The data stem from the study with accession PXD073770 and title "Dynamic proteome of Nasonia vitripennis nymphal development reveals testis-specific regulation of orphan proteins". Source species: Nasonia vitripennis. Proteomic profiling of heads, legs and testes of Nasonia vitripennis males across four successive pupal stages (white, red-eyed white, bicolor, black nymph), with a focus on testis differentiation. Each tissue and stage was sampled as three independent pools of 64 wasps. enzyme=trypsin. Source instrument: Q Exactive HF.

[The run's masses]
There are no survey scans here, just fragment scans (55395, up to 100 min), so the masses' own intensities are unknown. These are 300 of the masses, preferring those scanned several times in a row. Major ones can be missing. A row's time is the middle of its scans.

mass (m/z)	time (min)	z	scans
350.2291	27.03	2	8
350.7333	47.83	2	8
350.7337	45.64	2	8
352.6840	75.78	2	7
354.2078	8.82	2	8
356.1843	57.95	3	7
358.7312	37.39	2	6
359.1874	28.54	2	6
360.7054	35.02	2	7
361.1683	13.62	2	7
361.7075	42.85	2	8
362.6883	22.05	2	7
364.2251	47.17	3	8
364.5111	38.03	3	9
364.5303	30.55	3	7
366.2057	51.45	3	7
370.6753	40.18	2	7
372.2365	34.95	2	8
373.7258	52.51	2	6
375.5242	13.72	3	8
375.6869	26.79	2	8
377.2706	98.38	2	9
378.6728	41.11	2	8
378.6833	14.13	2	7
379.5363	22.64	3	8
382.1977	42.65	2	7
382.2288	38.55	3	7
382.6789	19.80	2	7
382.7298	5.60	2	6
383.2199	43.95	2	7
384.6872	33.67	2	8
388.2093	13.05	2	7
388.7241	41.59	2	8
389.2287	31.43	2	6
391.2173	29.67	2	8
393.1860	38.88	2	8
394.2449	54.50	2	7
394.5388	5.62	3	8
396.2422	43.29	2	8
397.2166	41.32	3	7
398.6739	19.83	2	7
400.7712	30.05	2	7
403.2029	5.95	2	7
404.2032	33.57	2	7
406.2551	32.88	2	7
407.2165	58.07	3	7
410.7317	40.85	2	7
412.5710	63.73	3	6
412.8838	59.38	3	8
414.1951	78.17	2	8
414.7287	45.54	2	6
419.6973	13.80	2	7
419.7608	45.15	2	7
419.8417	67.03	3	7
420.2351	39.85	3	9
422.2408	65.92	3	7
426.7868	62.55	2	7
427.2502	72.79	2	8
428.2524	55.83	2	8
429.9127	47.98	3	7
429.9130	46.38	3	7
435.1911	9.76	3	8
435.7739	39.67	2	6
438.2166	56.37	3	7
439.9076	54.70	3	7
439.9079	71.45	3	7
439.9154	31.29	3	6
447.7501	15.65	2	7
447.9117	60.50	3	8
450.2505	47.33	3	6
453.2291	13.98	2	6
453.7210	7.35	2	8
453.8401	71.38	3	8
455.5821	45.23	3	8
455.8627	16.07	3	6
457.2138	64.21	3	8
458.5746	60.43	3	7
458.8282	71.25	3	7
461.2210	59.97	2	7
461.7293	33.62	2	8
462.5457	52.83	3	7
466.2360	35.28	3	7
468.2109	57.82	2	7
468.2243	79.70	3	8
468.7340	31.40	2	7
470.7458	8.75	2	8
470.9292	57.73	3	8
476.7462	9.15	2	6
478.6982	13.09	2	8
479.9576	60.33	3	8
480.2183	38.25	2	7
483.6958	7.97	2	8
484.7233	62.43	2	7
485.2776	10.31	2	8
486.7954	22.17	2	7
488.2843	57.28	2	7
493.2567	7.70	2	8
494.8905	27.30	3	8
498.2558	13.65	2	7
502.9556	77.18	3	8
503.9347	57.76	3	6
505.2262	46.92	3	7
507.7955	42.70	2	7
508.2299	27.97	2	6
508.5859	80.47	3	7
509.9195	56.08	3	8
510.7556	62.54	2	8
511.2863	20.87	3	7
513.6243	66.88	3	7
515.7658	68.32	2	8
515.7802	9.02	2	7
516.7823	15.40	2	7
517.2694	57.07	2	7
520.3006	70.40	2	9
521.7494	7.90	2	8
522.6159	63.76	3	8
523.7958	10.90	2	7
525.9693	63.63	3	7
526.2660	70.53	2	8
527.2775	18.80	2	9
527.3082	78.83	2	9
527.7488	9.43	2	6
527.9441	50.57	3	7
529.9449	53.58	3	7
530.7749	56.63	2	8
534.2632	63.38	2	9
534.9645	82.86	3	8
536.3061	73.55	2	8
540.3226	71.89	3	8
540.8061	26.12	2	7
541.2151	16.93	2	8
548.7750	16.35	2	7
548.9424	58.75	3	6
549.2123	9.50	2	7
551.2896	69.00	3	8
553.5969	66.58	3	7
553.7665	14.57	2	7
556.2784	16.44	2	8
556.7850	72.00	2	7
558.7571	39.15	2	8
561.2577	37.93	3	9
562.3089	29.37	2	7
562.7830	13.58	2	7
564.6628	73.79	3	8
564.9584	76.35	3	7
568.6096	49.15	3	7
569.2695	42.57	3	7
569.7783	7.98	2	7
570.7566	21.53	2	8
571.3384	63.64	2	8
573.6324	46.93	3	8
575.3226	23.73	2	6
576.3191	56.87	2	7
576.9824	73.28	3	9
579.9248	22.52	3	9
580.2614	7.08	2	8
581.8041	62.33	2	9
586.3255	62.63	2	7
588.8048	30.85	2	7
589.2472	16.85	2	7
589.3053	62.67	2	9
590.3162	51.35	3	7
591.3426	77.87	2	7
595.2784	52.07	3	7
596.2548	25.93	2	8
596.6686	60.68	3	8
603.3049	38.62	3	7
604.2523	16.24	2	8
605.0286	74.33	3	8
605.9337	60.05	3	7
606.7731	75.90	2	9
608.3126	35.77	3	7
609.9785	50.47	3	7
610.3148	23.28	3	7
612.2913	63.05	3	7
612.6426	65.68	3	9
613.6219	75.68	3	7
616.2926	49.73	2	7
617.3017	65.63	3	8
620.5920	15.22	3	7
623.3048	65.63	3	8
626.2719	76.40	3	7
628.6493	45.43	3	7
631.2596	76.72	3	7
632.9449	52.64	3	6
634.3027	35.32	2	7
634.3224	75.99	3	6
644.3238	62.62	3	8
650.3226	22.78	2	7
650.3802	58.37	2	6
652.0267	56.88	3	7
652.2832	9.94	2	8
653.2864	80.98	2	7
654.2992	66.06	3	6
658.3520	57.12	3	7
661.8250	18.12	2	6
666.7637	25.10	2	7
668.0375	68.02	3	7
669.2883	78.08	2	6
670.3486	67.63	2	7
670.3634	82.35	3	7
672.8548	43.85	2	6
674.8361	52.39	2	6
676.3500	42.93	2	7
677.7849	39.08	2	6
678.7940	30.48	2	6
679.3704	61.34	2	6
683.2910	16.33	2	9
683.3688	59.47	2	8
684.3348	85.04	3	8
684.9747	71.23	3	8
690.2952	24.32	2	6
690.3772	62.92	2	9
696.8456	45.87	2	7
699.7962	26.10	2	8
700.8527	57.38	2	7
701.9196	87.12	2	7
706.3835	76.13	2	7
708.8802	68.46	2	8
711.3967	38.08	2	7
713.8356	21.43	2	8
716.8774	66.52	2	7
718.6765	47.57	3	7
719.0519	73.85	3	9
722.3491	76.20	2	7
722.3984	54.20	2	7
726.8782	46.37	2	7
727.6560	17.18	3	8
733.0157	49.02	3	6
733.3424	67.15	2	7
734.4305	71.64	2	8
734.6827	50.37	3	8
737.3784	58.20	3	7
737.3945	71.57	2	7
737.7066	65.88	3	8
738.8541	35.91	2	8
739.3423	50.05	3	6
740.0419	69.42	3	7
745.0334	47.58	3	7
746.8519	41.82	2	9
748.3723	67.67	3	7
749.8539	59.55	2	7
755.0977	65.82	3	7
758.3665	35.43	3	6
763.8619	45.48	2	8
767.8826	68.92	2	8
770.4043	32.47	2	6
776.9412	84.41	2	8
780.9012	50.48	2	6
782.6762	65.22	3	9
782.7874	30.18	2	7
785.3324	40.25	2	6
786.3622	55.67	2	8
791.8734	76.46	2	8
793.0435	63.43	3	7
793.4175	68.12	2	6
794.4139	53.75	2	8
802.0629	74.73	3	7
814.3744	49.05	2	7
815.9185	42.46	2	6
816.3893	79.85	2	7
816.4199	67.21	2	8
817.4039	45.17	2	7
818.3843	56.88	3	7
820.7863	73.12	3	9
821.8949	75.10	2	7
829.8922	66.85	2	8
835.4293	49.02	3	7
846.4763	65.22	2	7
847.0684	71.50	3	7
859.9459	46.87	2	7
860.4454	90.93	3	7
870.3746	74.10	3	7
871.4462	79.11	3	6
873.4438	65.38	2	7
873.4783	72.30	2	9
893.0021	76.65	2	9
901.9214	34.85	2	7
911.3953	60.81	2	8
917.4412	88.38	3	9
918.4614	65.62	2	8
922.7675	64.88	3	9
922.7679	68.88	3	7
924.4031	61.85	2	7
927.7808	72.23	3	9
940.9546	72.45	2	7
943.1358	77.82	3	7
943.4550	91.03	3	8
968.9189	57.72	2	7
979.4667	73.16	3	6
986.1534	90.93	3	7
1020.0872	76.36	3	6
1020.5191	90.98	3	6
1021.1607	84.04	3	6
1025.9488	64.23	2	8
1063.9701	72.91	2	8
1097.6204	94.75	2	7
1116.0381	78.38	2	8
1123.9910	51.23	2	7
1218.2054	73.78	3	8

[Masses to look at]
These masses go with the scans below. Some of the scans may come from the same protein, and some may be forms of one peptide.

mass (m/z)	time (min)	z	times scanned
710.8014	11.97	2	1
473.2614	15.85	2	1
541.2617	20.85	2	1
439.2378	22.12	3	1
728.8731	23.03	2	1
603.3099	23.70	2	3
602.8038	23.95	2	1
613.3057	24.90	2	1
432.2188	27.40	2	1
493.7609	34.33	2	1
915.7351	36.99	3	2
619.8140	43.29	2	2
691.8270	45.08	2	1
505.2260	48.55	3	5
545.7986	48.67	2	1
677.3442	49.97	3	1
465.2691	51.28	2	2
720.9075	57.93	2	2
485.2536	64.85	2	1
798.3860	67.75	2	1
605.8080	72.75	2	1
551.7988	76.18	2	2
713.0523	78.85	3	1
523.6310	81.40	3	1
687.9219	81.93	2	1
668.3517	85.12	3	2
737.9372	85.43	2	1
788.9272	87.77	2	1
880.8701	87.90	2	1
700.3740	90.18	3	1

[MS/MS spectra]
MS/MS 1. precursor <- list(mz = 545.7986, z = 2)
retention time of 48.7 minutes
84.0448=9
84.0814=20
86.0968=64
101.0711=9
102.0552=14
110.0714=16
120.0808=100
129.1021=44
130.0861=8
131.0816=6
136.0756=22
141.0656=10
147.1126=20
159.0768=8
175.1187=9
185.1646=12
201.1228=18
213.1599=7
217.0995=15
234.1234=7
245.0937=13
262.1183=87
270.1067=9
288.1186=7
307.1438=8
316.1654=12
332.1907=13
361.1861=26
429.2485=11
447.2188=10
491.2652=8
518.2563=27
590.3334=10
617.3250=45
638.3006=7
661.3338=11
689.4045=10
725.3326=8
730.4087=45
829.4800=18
Ion assignments:
  120.0808 Imm-F
  262.1183 b2
  86.0968 Imm-L/I
  617.3250 y6
  730.4087 y7
  129.1021 y1-H2O
  518.2563 y5
  361.1861 b3
  84.0814 Imm-K-NH3
  147.1126 y1
  829.4800 y8
  201.1228 y2-NH3
  245.0937 b2-NH3
  332.1907 y3
  185.1646 int(VL-CO)
  447.2188 y4
  130.0861 y1-NH3
  234.1234 a2
  213.1599 int(VL)
Top candidate: FNVLVADNAK (confidence 99%)

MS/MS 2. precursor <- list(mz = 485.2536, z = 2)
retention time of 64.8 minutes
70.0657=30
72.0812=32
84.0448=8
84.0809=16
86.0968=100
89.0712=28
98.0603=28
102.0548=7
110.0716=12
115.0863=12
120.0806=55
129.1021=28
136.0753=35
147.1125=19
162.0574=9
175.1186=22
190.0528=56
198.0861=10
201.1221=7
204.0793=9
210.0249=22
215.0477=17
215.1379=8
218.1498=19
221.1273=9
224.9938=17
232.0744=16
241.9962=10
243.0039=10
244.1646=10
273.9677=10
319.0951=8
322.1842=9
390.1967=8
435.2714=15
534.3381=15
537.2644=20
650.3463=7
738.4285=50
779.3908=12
Ion assignments:
  86.0968 Imm-L/I
  120.0806 Imm-F
  738.4285 y6
  72.0812 Imm-V
  175.1186 y1
  232.0744 b2
  534.3381 y4
  435.2714 y3
  204.0793 a2
  322.1842 y2
Top candidate: AC[+57.0215]GFVIFR (confidence 99%)

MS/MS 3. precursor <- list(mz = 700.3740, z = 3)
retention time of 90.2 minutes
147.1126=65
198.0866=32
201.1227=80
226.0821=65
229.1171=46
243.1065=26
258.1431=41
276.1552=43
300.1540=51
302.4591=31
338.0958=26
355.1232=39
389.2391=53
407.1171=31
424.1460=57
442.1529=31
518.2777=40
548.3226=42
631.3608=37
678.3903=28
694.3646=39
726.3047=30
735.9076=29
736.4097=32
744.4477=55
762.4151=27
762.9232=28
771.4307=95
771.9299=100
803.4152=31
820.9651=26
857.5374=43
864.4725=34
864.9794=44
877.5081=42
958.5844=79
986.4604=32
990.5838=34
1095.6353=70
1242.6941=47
Ion assignments:
  771.9299 y13++ iso1
  771.4307 y13++
  201.1227 int(DI-CO)
  958.5844 y8
  1095.6353 y9
  147.1126 y1
  226.0821 b2-NH3
  744.4477 y6
  389.2391 y3
  300.1540 int(ADI)
  1242.6941 y10
  229.1171 int(DI)
  864.9794 y15++ iso1
  276.1552 y2
  857.5374 y7
  548.3226 y9++
  258.1431 y2-H2O
  518.2777 y4
  355.1232 b3-NH3
  694.3646 p-H2O+++
  631.3608 y5
  864.4725 y15++
  736.4097 y12++ iso1
  986.4604 b9-H2O
  442.1529 b4-NH3
  726.3047 b7-H2O
  735.9076 y12++
  678.3903 y11++
  762.9232 y13-NH3++
  762.4151 y13-H2O++
  820.9651 y14++
  243.1065 b2
Top candidate: QNESVADIFHTLLIEIEK (confidence 99%)

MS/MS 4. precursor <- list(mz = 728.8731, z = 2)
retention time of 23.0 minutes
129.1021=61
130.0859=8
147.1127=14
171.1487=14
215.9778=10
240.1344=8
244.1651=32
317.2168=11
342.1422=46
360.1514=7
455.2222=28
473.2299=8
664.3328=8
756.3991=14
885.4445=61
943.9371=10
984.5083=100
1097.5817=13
Ion assignments:
  984.5083 y9
  885.4445 y8
  129.1021 y1-H2O
  342.1422 b5-H2O
  455.2222 b6-H2O
  147.1127 y1
  756.3991 y7
  1097.5817 y10
  317.2168 y3
  473.2299 b6
  130.0859 y1-NH3
  360.1514 b5
Top candidate: SGGGTIVENTSHGIK (confidence 90%)

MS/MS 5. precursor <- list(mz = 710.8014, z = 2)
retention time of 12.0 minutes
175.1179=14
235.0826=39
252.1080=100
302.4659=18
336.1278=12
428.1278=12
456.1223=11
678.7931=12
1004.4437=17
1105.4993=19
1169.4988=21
Ion assignments:
  252.1080 b2
  235.0826 b2-NH3
  1169.4988 y9
  1105.4993 y9-CH4SO
  1004.4437 y8-CH4SO
  175.1179 y1
  336.1278 b3-NH3
Top candidate: NHTSEM[+15.9949]C[+57.0215]ELQR (confidence 60%)

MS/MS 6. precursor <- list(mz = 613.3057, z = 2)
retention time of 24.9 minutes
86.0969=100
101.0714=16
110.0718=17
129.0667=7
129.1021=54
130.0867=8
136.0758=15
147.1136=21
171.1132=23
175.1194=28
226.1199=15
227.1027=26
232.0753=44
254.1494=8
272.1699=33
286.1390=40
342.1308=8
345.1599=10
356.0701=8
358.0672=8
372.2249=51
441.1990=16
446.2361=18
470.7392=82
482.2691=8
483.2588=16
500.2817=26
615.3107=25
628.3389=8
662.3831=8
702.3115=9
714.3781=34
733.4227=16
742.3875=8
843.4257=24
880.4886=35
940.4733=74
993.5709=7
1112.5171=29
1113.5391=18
Ion assignments:
  86.0969 Imm-L/I
  470.7392 y8++
  940.4733 y8
  129.1021 y1-H2O
  372.2249 y3
  286.1390 b3
  714.3781 y6
  1112.5171 y10
  227.1027 int(PE)
  500.2817 y4
  615.3107 y5
  843.4257 y7
  171.1132 b2
  147.1136 y1
  101.0714 Imm-Q
  441.1990 int(DPEV)
  483.2588 y4-NH3
  226.1199 int(QP)
  482.2691 y4-H2O
  130.0867 y1-NH3
  342.1308 int(DPE)
Top candidate: IGDPEVDQPQK (confidence 99%)

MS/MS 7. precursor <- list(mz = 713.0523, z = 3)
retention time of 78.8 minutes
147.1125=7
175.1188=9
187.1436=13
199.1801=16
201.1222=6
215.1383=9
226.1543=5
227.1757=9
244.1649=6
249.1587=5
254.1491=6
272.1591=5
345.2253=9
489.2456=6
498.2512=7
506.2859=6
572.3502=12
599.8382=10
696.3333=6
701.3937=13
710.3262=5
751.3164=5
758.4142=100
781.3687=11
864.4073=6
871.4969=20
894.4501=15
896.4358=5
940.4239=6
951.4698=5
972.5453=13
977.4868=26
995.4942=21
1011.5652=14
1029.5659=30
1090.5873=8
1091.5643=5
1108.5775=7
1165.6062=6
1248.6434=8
Ion assignments:
  758.4142 y7
  1029.5659 y10
  977.4868 b9-H2O
  995.4942 b9
  871.4969 y8
  199.1801 a2
  894.4501 b8
  1011.5652 y10-H2O
  187.1436 int(LT-CO)
  972.5453 y9
  701.3937 y6
  572.3502 y5
  781.3687 b7
  215.1383 int(LT)
  345.2253 y3
  175.1188 y1
  227.1757 b2
  1248.6434 b12-H2O
  498.2512 b9++
  1108.5775 b10
  254.1491 int(TIG-H2O)
  489.2456 b9-H2O++
  1165.6062 b11
  506.2859 y10-H2O++
  710.3262 b6
  272.1591 int(TIG)
Top candidate: LLADHC[+57.0215]ALTIGTLGENIGLR (confidence 99%)

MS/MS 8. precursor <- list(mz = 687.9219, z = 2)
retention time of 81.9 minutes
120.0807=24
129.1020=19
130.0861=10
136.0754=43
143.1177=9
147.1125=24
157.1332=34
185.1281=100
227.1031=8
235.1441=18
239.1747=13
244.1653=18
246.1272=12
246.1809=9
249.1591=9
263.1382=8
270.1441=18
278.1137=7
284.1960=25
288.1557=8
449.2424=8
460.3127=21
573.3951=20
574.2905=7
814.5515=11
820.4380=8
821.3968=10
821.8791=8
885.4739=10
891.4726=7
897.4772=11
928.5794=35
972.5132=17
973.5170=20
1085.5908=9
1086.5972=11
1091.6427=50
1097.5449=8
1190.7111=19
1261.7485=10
Ion assignments:
  185.1281 b2
  1091.6427 y9
  136.0754 Imm-Y
  928.5794 y8
  157.1332 a2
  284.1960 b3
  147.1125 y1
  460.3127 y4
  573.3951 y5
  1190.7111 y10
  129.1020 y1-H2O
  235.1441 int(VY-CO)
  130.0861 y1-NH3
  1261.7485 y11
  246.1809 y2
  263.1382 int(VY)
  278.1137 int(YN)
Top candidate: IAVYNQILTLVK (confidence 99%)

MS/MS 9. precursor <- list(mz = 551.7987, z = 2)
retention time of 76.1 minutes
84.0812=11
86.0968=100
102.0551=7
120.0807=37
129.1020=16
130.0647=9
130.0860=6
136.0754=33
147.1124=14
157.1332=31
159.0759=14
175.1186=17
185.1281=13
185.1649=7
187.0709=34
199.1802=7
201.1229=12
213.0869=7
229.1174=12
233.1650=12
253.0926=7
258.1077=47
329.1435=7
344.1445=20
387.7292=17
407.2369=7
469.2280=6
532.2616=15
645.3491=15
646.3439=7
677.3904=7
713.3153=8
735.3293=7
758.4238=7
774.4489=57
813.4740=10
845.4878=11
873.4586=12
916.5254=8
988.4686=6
Ion assignments:
  86.0968 Imm-L/I
  774.4489 y6
  258.1077 b3
  120.0807 Imm-F
  187.0709 b2
  387.7292 y6++
  175.1186 y1
  159.0759 a2
  845.4878 y7
  916.5254 y8
  102.0551 Imm-E
  677.3904 y5
  329.1435 b4
Top candidate: DAAAPFEILR (confidence 99%)

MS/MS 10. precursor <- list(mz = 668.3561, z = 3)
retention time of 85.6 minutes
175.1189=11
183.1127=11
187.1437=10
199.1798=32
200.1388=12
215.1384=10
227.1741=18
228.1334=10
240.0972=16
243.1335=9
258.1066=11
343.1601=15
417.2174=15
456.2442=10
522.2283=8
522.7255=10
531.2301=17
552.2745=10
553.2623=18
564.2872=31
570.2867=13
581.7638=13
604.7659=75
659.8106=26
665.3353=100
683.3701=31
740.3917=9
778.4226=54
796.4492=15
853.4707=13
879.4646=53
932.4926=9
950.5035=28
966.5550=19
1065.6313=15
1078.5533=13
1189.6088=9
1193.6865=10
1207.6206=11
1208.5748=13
Ion assignments:
  665.3353 y5
  778.4226 y6
  879.4646 y7
  199.1798 int(LI-CO)
  564.2872 y4
  683.3701 b6
  950.5035 y8
  227.1741 int(LI)
  553.2623 b5-NH3
  240.0972 int(EQ-H2O)
  417.2174 y3
  796.4492 b7
  343.1601 int(IND)
  570.2867 b5
  1078.5533 y9
  200.1388 a2
  175.1189 y1
  258.1066 int(EQ)
  228.1334 b2
  215.1384 int(TI)
  552.2745 b5-H2O
  456.2442 int(INDL)
  187.1437 int(TI-CO)
  243.1335 int(IE)
  932.4926 y8-H2O
Top candidate: QVINDLIEQATITFNQR (confidence 99%)

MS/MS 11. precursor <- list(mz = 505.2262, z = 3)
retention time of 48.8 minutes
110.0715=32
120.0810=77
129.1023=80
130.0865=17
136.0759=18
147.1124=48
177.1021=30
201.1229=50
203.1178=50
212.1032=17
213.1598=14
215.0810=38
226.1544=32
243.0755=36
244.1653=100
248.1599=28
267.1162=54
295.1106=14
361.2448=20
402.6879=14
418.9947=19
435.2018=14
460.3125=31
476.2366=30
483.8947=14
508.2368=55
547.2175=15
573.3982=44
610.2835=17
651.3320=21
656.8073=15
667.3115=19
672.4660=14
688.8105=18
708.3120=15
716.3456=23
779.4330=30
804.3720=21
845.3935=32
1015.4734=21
Ion assignments: no assignments
Top candidate: unassigned

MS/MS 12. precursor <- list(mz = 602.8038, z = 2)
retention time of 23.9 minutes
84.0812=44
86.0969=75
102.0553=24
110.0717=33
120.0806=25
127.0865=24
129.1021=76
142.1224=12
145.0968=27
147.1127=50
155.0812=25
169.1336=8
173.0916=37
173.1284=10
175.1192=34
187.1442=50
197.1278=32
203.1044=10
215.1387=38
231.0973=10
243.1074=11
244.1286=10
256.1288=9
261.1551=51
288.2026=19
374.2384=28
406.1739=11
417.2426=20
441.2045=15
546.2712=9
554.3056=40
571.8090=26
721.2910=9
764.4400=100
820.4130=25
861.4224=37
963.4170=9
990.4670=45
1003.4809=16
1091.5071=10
Ion assignments:
  129.1021 y1-H2O
  86.0969 Imm-L/I
  261.1551 y2
  147.1127 y1
  187.1442 a2
  990.4670 y8
  84.0812 Imm-K-NH3
  215.1387 b2
  861.4224 y7
  197.1278 b2-H2O
  374.2384 y3
  102.0553 Imm-E
  1091.5071 y9
  244.1286 y2-NH3
Top candidate: LTEC[+57.0215]NNVINK (confidence 99%)

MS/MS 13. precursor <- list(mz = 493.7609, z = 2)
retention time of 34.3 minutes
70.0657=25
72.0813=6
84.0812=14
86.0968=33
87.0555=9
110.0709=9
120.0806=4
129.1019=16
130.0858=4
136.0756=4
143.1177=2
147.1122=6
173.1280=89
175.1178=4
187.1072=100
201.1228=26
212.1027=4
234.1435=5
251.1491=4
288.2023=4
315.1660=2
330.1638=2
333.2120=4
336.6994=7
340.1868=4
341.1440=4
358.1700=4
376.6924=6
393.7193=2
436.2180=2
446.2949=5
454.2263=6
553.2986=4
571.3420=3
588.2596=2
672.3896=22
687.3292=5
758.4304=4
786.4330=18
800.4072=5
Ion assignments:
  187.1072 y2
  86.0968 Imm-L/I
  70.0657 Imm-P
  84.0812 Imm-K-NH3
  87.0555 Imm-N
  72.0813 Imm-V
  687.3292 b6
  800.4072 b7
  341.1440 b3-NH3
  358.1700 b3
  330.1638 int(TEV)
  588.2596 b5
Top candidate: DNKTEVIPA (confidence 98%)
Probably co-isolated: SINPELVSK (2+), giving y1 147.1122, b2 201.1228, y2 234.1435, b3 315.1660, y3 333.2120, y4 446.2949, y6 672.3896, y7 786.4330

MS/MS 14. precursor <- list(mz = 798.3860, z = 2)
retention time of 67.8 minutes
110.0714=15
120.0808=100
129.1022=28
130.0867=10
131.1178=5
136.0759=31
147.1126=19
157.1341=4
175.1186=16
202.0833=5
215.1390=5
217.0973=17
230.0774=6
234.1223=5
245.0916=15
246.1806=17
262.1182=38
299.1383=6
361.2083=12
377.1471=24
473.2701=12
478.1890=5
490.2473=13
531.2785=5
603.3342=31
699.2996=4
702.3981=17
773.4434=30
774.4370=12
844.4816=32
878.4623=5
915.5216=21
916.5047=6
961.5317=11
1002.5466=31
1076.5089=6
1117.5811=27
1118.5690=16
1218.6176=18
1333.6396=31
Ion assignments:
  120.0808 Imm-F
  262.1182 b2
  844.4816 y8
  603.3342 y5
  1002.5466 y10
  1333.6396 y13
  773.4434 y7
  129.1022 y1-H2O
  1117.5811 y11
  377.1471 b3
  915.5216 y9
  147.1126 y1
  1218.6176 y12
  246.1806 y2
  702.3981 y6
  245.0916 b2-NH3
  490.2473 y4
  361.2083 y3
  130.0867 y1-NH3
  230.0774 int(ND)
  478.1890 b4
  202.0833 int(ND-CO)
  234.1223 a2
Top candidate: FNDTDSAAAVLEDVK at M+1 (confidence 99%)

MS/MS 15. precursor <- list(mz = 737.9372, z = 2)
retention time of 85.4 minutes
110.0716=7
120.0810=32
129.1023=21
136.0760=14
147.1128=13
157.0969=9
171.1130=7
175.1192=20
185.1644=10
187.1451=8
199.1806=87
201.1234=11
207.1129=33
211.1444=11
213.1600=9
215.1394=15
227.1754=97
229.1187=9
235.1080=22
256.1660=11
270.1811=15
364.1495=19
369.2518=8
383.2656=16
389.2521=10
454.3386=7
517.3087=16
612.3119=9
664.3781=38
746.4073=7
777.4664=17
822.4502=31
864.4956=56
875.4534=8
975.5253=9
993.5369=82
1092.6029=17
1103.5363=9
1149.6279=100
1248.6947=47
Ion assignments:
  1149.6279 y10
  227.1754 b2
  199.1806 a2
  993.5369 y8
  864.4956 y7
  1248.6947 y11
  664.3781 y5
  120.0810 Imm-F
  129.1023 int(VG-CO)
  175.1192 y1
  1092.6029 y9
  777.4664 y6
  383.2656 b4
  517.3087 y4
  270.1811 int(LVG)
  215.1394 int(TI)
  201.1234 int(SL)
  256.1660 int(VGV)
  185.1644 int(LV-CO)
  389.2521 y3
  229.1187 int(VE)
  157.0969 int(VG)
  213.1600 int(LV)
  975.5253 y8-H2O
  369.2518 int(LVGV)
  187.1451 int(TI-CO)
Top candidate: LLVGVESLFQTIR (confidence 99%)

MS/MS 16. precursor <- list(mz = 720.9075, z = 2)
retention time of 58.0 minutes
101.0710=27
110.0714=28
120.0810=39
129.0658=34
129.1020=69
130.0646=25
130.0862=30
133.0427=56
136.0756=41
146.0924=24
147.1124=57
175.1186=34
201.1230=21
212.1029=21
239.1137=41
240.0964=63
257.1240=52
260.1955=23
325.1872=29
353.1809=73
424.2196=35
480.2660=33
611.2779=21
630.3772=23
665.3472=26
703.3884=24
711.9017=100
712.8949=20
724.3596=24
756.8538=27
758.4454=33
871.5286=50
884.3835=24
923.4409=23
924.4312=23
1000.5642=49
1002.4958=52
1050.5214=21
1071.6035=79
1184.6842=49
Ion assignments:
  711.9017 p-H2O++
  1071.6035 y9
  353.1809 b3-NH3
  129.1020 y1-H2O
  240.0964 b2-NH3
  147.1124 y1
  257.1240 b2
  871.5286 y7
  1000.5642 y8
  1184.6842 y10
  239.1137 b2-H2O
  424.2196 b4-NH3
  758.4454 y6
  130.0862 y1-NH3
  101.0710 a1
  260.1955 y2
  923.4409 b8-NH3
  630.3772 y5
  1050.5214 b9-H2O
Top candidate: QQIAELQEQIIK (confidence 99%)

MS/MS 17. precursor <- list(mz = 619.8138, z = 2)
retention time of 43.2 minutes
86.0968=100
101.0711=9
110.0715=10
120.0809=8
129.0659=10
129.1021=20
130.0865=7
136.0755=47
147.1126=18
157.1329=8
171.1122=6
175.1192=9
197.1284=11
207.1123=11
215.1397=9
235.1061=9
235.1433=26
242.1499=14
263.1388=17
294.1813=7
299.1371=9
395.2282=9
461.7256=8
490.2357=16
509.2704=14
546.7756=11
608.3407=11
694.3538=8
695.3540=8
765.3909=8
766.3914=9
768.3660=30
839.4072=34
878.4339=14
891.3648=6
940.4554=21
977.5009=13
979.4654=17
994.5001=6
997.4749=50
Ion assignments:
  86.0968 Imm-L/I
  997.4749 y9
  839.4072 y7
  768.3660 y6
  940.4554 y8
  129.1021 y1-H2O
  147.1126 y1
  979.4654 y9-H2O
  490.2357 y9-H2O++
  242.1499 b3
  509.2704 y4
  608.3407 y5
  546.7756 y10-H2O++
  129.0659 b2
  101.0711 a2
  395.2282 y3
  120.0809 Imm-F
  461.7256 y8-H2O++
  294.1813 y2
  130.0865 y1-NH3
  171.1122 int(LG)
Top candidate: GALGTAC[+57.0215]VNTFK (confidence 99%)

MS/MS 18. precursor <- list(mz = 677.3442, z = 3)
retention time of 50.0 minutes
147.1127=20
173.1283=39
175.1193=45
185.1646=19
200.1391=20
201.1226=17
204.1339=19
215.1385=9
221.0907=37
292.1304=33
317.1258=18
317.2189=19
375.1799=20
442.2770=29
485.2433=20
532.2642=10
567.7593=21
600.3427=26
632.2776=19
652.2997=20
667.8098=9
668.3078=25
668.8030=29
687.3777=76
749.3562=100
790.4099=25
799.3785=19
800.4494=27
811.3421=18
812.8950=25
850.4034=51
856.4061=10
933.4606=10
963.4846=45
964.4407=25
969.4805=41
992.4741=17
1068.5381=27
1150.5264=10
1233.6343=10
Ion assignments:
  221.0907 b2
  292.1304 b3
  790.4099 y7
  812.8950 y14++
  147.1127 y1
  317.2189 y3
  204.1339 y2
  799.3785 b14++
  933.4606 y17++
Top candidate: YGALLAYKTEETQEDIGK at M+1 (confidence 99%)

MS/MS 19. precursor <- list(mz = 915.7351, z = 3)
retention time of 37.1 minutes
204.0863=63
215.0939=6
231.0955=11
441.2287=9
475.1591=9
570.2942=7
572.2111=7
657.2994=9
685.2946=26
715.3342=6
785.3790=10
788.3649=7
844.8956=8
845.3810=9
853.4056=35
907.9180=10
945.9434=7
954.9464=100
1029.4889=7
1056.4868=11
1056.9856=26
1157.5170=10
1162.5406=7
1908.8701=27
Ion assignments: no assignments
Top candidate: no reliable match

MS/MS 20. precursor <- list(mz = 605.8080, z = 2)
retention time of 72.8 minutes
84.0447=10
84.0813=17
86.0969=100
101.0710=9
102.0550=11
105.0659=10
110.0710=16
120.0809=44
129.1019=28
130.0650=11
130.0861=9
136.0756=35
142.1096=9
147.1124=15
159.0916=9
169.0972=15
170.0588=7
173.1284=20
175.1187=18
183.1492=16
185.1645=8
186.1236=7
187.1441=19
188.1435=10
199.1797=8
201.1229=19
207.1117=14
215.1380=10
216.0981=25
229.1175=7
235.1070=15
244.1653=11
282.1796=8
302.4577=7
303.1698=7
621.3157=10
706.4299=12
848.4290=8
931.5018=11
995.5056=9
Ion assignments:
  86.0969 Imm-L/I
  120.0809 Imm-F
  216.0981 b2
  175.1187 y1
  621.3157 y4
  84.0447 Imm-Q-NH3
  995.5056 y7
  159.0916 Imm-W
  101.0710 Imm-Q
  848.4290 y6
Top candidate: SQFNLLWM[+15.9949]R (confidence 98%)

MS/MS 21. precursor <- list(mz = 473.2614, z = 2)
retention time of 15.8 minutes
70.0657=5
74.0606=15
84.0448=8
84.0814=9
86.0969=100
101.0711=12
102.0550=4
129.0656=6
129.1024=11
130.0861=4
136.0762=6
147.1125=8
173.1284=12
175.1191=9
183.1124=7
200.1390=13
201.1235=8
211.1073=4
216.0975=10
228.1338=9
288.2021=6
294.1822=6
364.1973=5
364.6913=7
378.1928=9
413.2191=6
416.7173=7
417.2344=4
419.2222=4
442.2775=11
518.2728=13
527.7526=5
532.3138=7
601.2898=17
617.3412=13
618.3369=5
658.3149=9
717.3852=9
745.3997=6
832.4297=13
Ion assignments:
  86.0969 Imm-L/I
  74.0606 Imm-T
  200.1390 a2
  101.0711 Imm-Q
  129.1024 y1-H2O
  84.0814 Imm-K-NH3
  228.1338 b2
  717.3852 y7
  84.0448 Imm-Q-NH3
  147.1125 y1
  532.3138 y5
  413.2191 b4
  211.1073 b2-NH3
  130.0861 y1-NH3
  419.2222 y4
Top candidate: LNGQLNTGK at M+1 (confidence 60%)

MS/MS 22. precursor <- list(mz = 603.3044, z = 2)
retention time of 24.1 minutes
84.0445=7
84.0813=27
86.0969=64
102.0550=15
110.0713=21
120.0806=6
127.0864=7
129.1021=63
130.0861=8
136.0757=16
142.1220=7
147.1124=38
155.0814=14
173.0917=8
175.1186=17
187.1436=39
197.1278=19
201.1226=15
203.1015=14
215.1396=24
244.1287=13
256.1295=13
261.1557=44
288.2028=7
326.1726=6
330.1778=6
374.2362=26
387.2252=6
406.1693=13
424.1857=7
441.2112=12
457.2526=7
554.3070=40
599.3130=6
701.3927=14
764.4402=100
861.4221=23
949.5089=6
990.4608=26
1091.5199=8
Ion assignments:
  86.0969 Imm-L/I
  129.1021 y1-H2O
  261.1557 y2
  187.1436 a2
  147.1124 y1
  84.0813 Imm-K-NH3
  374.2362 y3
  990.4608 y8
  215.1396 b2
  861.4221 y7
  197.1278 b2-H2O
  102.0550 Imm-E
  701.3927 y6
  244.1287 y2-NH3
  130.0861 y1-NH3
  1091.5199 y9
  84.0445 Imm-E-H2O
  326.1726 b3-H2O
Top candidate: LTEC[+57.0215]NNVINK at M+1 (confidence 99%)

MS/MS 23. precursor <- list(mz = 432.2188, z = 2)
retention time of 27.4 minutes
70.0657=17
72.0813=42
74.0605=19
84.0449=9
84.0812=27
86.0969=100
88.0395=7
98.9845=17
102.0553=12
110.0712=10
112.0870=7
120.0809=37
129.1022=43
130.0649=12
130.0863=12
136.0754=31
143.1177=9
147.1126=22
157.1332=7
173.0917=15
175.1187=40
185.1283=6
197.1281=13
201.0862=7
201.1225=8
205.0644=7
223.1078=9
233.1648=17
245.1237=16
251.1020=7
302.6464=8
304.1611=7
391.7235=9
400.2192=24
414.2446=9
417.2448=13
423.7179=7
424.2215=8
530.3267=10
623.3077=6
Ion assignments:
  86.0969 Imm-L/I
  175.1187 y1
  400.2192 y3-NH3
  417.2448 y3
  102.0553 Imm-E
  530.3267 y4
  84.0449 Imm-E-H2O
  304.1611 y2
  205.0644 b2
  112.0870 Imm-R-NH3
Top candidate: M[+15.9949]GELLER (confidence 99%)

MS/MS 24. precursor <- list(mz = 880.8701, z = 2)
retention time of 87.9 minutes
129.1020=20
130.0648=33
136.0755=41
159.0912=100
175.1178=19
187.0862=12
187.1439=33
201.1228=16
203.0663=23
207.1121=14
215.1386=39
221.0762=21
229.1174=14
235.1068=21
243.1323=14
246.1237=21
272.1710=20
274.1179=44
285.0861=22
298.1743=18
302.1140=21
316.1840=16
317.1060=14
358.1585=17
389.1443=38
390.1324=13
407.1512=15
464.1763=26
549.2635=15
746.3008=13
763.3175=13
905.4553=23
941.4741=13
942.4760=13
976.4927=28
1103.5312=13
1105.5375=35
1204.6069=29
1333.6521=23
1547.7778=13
Ion assignments: no assignments
Top candidate: not identified
Several fragments fit a peptide of similar m/z: TITLEVEASDTIENVK (2+), giving b2 215.1386, b3 316.1840, y8 905.4553, y9 976.4927, y10 1105.5375, y11 1204.6069, y12 1333.6521, y14 1547.7778

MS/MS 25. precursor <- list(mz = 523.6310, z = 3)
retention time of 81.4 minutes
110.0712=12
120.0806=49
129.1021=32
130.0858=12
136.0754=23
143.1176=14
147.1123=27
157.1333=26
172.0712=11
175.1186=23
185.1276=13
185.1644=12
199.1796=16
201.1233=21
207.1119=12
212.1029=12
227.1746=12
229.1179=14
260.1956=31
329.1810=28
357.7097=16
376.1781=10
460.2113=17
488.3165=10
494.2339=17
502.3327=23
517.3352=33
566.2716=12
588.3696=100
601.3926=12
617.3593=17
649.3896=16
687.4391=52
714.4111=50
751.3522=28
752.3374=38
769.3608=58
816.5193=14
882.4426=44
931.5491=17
Ion assignments:
  588.3696 y6
  769.3608 b7
  687.4391 y7
  120.0806 Imm-F
  882.4426 b8
  752.3374 b7-NH3
  517.3352 y5
  129.1021 y1-H2O
  260.1956 y2
  329.1810 int(VASA)
  751.3522 b7-H2O
  147.1123 y1
  157.1333 int(LA-CO)
  201.1233 int(DI-CO)
  229.1179 int(DI)
  185.1276 int(LA)
  110.0712 Imm-H
  130.0858 y1-NH3
  566.2716 b5-NH3
  376.1781 b7-H2O++
Top candidate: QFHGLADIVASAVLK (confidence 90%)

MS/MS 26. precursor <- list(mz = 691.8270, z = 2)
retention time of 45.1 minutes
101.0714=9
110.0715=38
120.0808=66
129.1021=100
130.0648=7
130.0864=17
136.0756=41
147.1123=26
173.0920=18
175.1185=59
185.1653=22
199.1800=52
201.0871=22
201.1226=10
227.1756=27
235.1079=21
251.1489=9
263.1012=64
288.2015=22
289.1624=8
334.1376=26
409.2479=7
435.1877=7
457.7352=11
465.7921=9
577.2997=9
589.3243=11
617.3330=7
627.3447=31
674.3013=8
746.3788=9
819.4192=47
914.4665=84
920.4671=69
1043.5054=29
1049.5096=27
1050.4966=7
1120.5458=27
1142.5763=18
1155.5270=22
Ion assignments:
  920.4671 y8
  120.0808 Imm-F
  263.1012 b2
  175.1185 y1
  819.4192 y7
  1049.5096 y9
  1120.5458 y10
  334.1376 b3
  288.2015 y2
  235.1079 a2
  589.3243 y5
Top candidate: FDAETETTAELR (confidence 99%)

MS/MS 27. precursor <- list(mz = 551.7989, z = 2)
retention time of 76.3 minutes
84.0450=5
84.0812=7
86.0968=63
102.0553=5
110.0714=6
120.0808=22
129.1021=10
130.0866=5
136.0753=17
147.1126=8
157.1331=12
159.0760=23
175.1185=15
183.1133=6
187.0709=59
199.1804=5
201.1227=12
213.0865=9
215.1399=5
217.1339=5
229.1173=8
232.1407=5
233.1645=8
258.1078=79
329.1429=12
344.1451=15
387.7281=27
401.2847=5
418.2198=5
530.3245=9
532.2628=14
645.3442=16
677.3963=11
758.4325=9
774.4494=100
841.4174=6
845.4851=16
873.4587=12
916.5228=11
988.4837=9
Same precursor as scan 9 and at about the same time. Shared peaks include scan 9's b3, b4, y1, y5, y6, y6++, y7 and y8.
Ion assignments:
  774.4494 y6
  258.1078 b3
  86.0968 Imm-L/I
  187.0709 b2
  387.7281 y6++
  159.0760 a2
  120.0808 Imm-F
  845.4851 y7
  175.1185 y1
  329.1429 b4
  916.5228 y8
  677.3963 y5
  530.3245 y4
  84.0450 Imm-E-H2O
  102.0553 Imm-E
  401.2847 y3
Top candidate: DAAAPFEILR (confidence 99%)

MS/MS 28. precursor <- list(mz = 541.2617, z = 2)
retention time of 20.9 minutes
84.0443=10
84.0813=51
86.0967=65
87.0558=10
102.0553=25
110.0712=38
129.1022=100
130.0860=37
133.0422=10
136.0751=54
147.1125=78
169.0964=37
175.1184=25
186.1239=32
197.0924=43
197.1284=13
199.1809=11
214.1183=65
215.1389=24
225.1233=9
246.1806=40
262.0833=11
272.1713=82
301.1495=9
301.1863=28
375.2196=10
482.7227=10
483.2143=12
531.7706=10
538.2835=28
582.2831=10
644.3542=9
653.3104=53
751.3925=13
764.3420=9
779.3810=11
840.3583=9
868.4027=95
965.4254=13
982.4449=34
Ion assignments:
  129.1022 y1-H2O
  868.4027 y7
  147.1125 y1
  214.1183 b2
  136.0751 Imm-Y
  653.3104 y5
  84.0813 Imm-K-NH3
  197.0924 b2-NH3
  246.1806 y2
  130.0860 y1-NH3
  982.4449 y8
  186.1239 a2
  538.2835 y4
  102.0553 Imm-E
  965.4254 y8-NH3
  483.2143 y8-NH3++
  87.0558 Imm-N
  84.0443 Imm-E-H2O
  482.7227 y8-H2O++
  375.2196 y3
  764.3420 y6-NH3
  301.1495 b3
Top candidate: VNSQDYEVK (confidence 99%)

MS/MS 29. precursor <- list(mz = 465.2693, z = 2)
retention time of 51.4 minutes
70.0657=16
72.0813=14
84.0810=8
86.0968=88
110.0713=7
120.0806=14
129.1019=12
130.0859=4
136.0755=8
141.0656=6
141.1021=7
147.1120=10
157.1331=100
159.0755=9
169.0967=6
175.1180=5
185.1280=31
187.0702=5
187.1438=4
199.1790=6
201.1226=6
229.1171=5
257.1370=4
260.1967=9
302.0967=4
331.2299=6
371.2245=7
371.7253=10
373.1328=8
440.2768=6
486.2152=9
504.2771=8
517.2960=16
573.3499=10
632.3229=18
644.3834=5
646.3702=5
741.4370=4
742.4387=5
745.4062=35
Ion assignments:
  157.1331 a2
  86.0968 Imm-L/I
  745.4062 y7
  185.1280 b2
  632.3229 y6
  517.2960 y5
  129.1019 y1-H2O
  147.1120 y1
  260.1967 y2
  159.0755 int(DA-CO)
  84.0810 Imm-K-NH3
  373.1328 int(DADA)
  201.1226 int(LD-CO)
  331.2299 y3
  229.1171 int(LD)
  187.0702 int(DA)
  130.0859 y1-NH3
  302.0967 int(DAD)
Top candidate: AILDADALK (confidence 99%)

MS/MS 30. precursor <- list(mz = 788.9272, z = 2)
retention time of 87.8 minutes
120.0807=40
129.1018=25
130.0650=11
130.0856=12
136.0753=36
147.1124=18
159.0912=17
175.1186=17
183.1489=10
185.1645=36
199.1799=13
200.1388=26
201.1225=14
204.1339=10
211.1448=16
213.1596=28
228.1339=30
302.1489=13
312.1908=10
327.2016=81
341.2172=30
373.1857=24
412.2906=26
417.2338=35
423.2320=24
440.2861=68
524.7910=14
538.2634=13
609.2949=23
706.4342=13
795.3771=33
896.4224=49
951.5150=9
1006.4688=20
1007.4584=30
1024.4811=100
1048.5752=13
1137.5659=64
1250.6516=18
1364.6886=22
Ion assignments:
  1024.4811 y8
  327.2016 b3
  440.2861 b4
  1137.5659 y9
  896.4224 y7
  120.0807 Imm-F
  185.1645 a2
  795.3771 y6
  228.1339 int(LN)
  1007.4584 y8-NH3
  341.2172 int(LNL)
  213.1596 b2
  412.2906 a4
  200.1388 int(LN-CO)
  423.2320 y3
  609.2949 y5
  1364.6886 y11
  1006.4688 y8-H2O
  1250.6516 y10
  159.0912 Imm-W
  175.1186 y1
  538.2634 y4
Top candidate: VLNLIQTWADTFR (confidence 99%)

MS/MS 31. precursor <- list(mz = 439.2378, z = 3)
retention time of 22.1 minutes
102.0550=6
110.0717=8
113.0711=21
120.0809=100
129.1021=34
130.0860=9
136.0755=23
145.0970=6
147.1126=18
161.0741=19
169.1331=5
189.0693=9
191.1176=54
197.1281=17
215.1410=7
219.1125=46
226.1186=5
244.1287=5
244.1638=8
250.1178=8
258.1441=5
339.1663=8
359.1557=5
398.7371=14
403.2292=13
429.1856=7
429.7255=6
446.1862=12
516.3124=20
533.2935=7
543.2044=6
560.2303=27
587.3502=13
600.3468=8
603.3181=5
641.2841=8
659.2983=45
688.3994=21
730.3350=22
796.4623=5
Ion assignments:
  129.1021 y1-H2O
  136.0755 Imm-Y
  147.1126 y1
  398.7371 y7++
  130.0860 y1-NH3
  339.1663 b3-H2O
  244.1638 y2
  600.3468 y5
  215.1410 a2
  102.0550 a1
  796.4623 y7
Top candidate: ELNYPVNNKPK (confidence 90%)

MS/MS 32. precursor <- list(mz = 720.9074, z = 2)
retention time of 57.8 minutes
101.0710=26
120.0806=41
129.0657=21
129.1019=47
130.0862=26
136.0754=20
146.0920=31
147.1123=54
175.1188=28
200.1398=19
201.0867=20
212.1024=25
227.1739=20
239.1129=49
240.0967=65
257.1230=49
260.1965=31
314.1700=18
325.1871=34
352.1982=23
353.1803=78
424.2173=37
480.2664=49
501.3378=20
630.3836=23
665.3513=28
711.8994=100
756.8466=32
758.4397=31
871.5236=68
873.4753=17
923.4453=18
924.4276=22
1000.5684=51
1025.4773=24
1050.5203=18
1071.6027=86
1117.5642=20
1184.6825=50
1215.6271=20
The same precursor as scan 16 and at about the same time. The peaks in common include scan 16's y1, y2, y5, y6, y7, y8, y9 and y10.
Ion assignments:
  711.8994 p-H2O++
  1071.6027 y9
  353.1803 b3-NH3
  871.5236 y7
  240.0967 b2-NH3
  147.1123 y1
  1000.5684 y8
  1184.6825 y10
  239.1129 b2-H2O
  257.1230 b2
  129.1019 y1-H2O
  424.2173 b4-NH3
  758.4397 y6
  260.1965 y2
  101.0710 a1
  130.0862 y1-NH3
  630.3836 y5
  352.1982 b3-H2O
  501.3378 y4
  227.1739 int(II)
  201.0867 int(AE)
  1050.5203 b9-H2O
  314.1700 int(IAE)
  923.4453 b8-NH3
Top candidate: QQIAELQEQIIK (confidence 99%)

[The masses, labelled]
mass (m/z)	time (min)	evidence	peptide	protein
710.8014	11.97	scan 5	NHTSEM[+15.9949]C[+57.0215]ELQR (uncertain)	ODAD1 central coiled coil region domain-containing protein (A0A7M7HDY9), if the peptide is right
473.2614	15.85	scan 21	LNGQLNTGK at M+1 (uncertain)	ODAD1 central coiled coil region domain-containing protein (A0A7M7HDY9), if the peptide is right
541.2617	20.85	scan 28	VNSQDYEVK	Rheb (A0A7M7LTR9)
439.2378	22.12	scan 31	ELNYPVNNKPK	Bis(5'-nucleosyl)-tetraphosphatase [asymmetrical] (A0A7M7G8E6)
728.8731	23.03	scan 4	SGGGTIVENTSHGIK	Parathion hydrolase-related protein (A0A7M7HHF5)
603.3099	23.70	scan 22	LTEC[+57.0215]NNVINK at M+1	ODAD1 central coiled coil region domain-containing protein (A0A7M7HDY9)
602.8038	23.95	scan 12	LTEC[+57.0215]NNVINK	ODAD1 central coiled coil region domain-containing protein (A0A7M7HDY9)
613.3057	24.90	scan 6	IGDPEVDQPQK	Elongation factor Ts, mitochondrial (A0A7M7H8T5)
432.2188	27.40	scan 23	M[+15.9949]GELLER	ODAD1 central coiled coil region domain-containing protein (A0A7M7HDY9)
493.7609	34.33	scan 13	DNKTEVIPA	Dihydropteridine reductase (A0A7M7G7Z3)
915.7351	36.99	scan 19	unknown	-
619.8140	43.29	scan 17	GALGTAC[+57.0215]VNTFK	Dihydropteridine reductase (A0A7M7G7Z3)
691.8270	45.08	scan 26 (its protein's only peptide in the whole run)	FDAETETTAELR	Uncharacterized protein (A0A7M7H9R9) (rests on one peptide)
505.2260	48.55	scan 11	unknown	-
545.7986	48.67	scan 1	FNVLVADNAK	ODAD1 central coiled coil region domain-containing protein (A0A7M7HDY9)
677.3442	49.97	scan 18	YGALLAYKTEETQEDIGK at M+1	Elongation factor Ts, mitochondrial (A0A7M7H8T5)
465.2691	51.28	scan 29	AILDADALK	Elongation factor Ts, mitochondrial (A0A7M7H8T5)
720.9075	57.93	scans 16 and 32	QQIAELQEQIIK	ODAD1 central coiled coil region domain-containing protein (A0A7M7HDY9)
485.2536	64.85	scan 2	AC[+57.0215]GFVIFR	Bis(5'-nucleosyl)-tetraphosphatase [asymmetrical] (A0A7M7G8E6)
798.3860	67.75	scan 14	FNDTDSAAAVLEDVK at M+1	Parathion hydrolase-related protein (A0A7M7HHF5)
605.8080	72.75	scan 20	SQFNLLWM[+15.9949]R	ODAD1 central coiled coil region domain-containing protein (A0A7M7HDY9)
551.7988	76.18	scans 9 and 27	DAAAPFEILR	Parathion hydrolase-related protein (A0A7M7HHF5)
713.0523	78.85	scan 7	LLADHC[+57.0215]ALTIGTLGENIGLR	Elongation factor Ts, mitochondrial (A0A7M7H8T5)
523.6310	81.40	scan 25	QFHGLADIVASAVLK	Elongation factor Ts, mitochondrial (A0A7M7H8T5)
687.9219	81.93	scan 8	IAVYNQILTLVK	ODAD1 central coiled coil region domain-containing protein (A0A7M7HDY9)
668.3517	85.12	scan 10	QVINDLIEQATITFNQR	ODAD1 central coiled coil region domain-containing protein (A0A7M7HDY9)
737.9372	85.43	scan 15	LLVGVESLFQTIR	ODAD1 central coiled coil region domain-containing protein (A0A7M7HDY9)
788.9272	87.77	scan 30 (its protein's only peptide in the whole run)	VLNLIQTWADTFR	TOM1-like protein 2 (A0A7M7G7Z7) (rests on one peptide)
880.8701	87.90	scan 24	unknown	-
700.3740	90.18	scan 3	QNESVADIFHTLLIEIEK	Rheb (A0A7M7LTR9)

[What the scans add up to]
- Scans 1, 8, 10, 12, 15, 16, 20, 22, 23 and 32: 8 peptides of ODAD1 central coiled coil region domain-containing protein (100122344, A0A7M7HDY9). These scans cover residues 87-93, 106-117, 160-169, 182-190, 200-216, 289-300 and 389-411 of its 547 residues. Scans 5 and 21 may belong here too.
- Scans 2 and 31: 2 peptides of Bis(5'-nucleosyl)-tetraphosphatase [asymmetrical] (100117701, A0A7M7G8E6). These scans cover residues 7-14 and 75-85 of its 144 residues.
- Scans 3 and 28: 2 peptides of Rheb (100113870, A0A7M7LTR9). These scans cover residues 48-56 and 151-168 of its 182 residues.
- Scans 4, 9, 14 and 27: 3 peptides of Parathion hydrolase-related protein (A0A7M7HHF5). These scans cover residues 71-85, 90-104 and 206-215 of its 349 residues.
- Scans 6, 7, 18, 25 and 29: 5 peptides of Elongation factor Ts, mitochondrial (100114209, A0A7M7H8T5). These scans cover residues 108-122, 136-144, 153-172, 204-221 and 235-245 of its 302 residues.
- Scans 13 and 17: 2 peptides of Dihydropteridine reductase (100114241, A0A7M7G7Z3). These scans cover residues 15-26 and 229-237 of its 237 residues.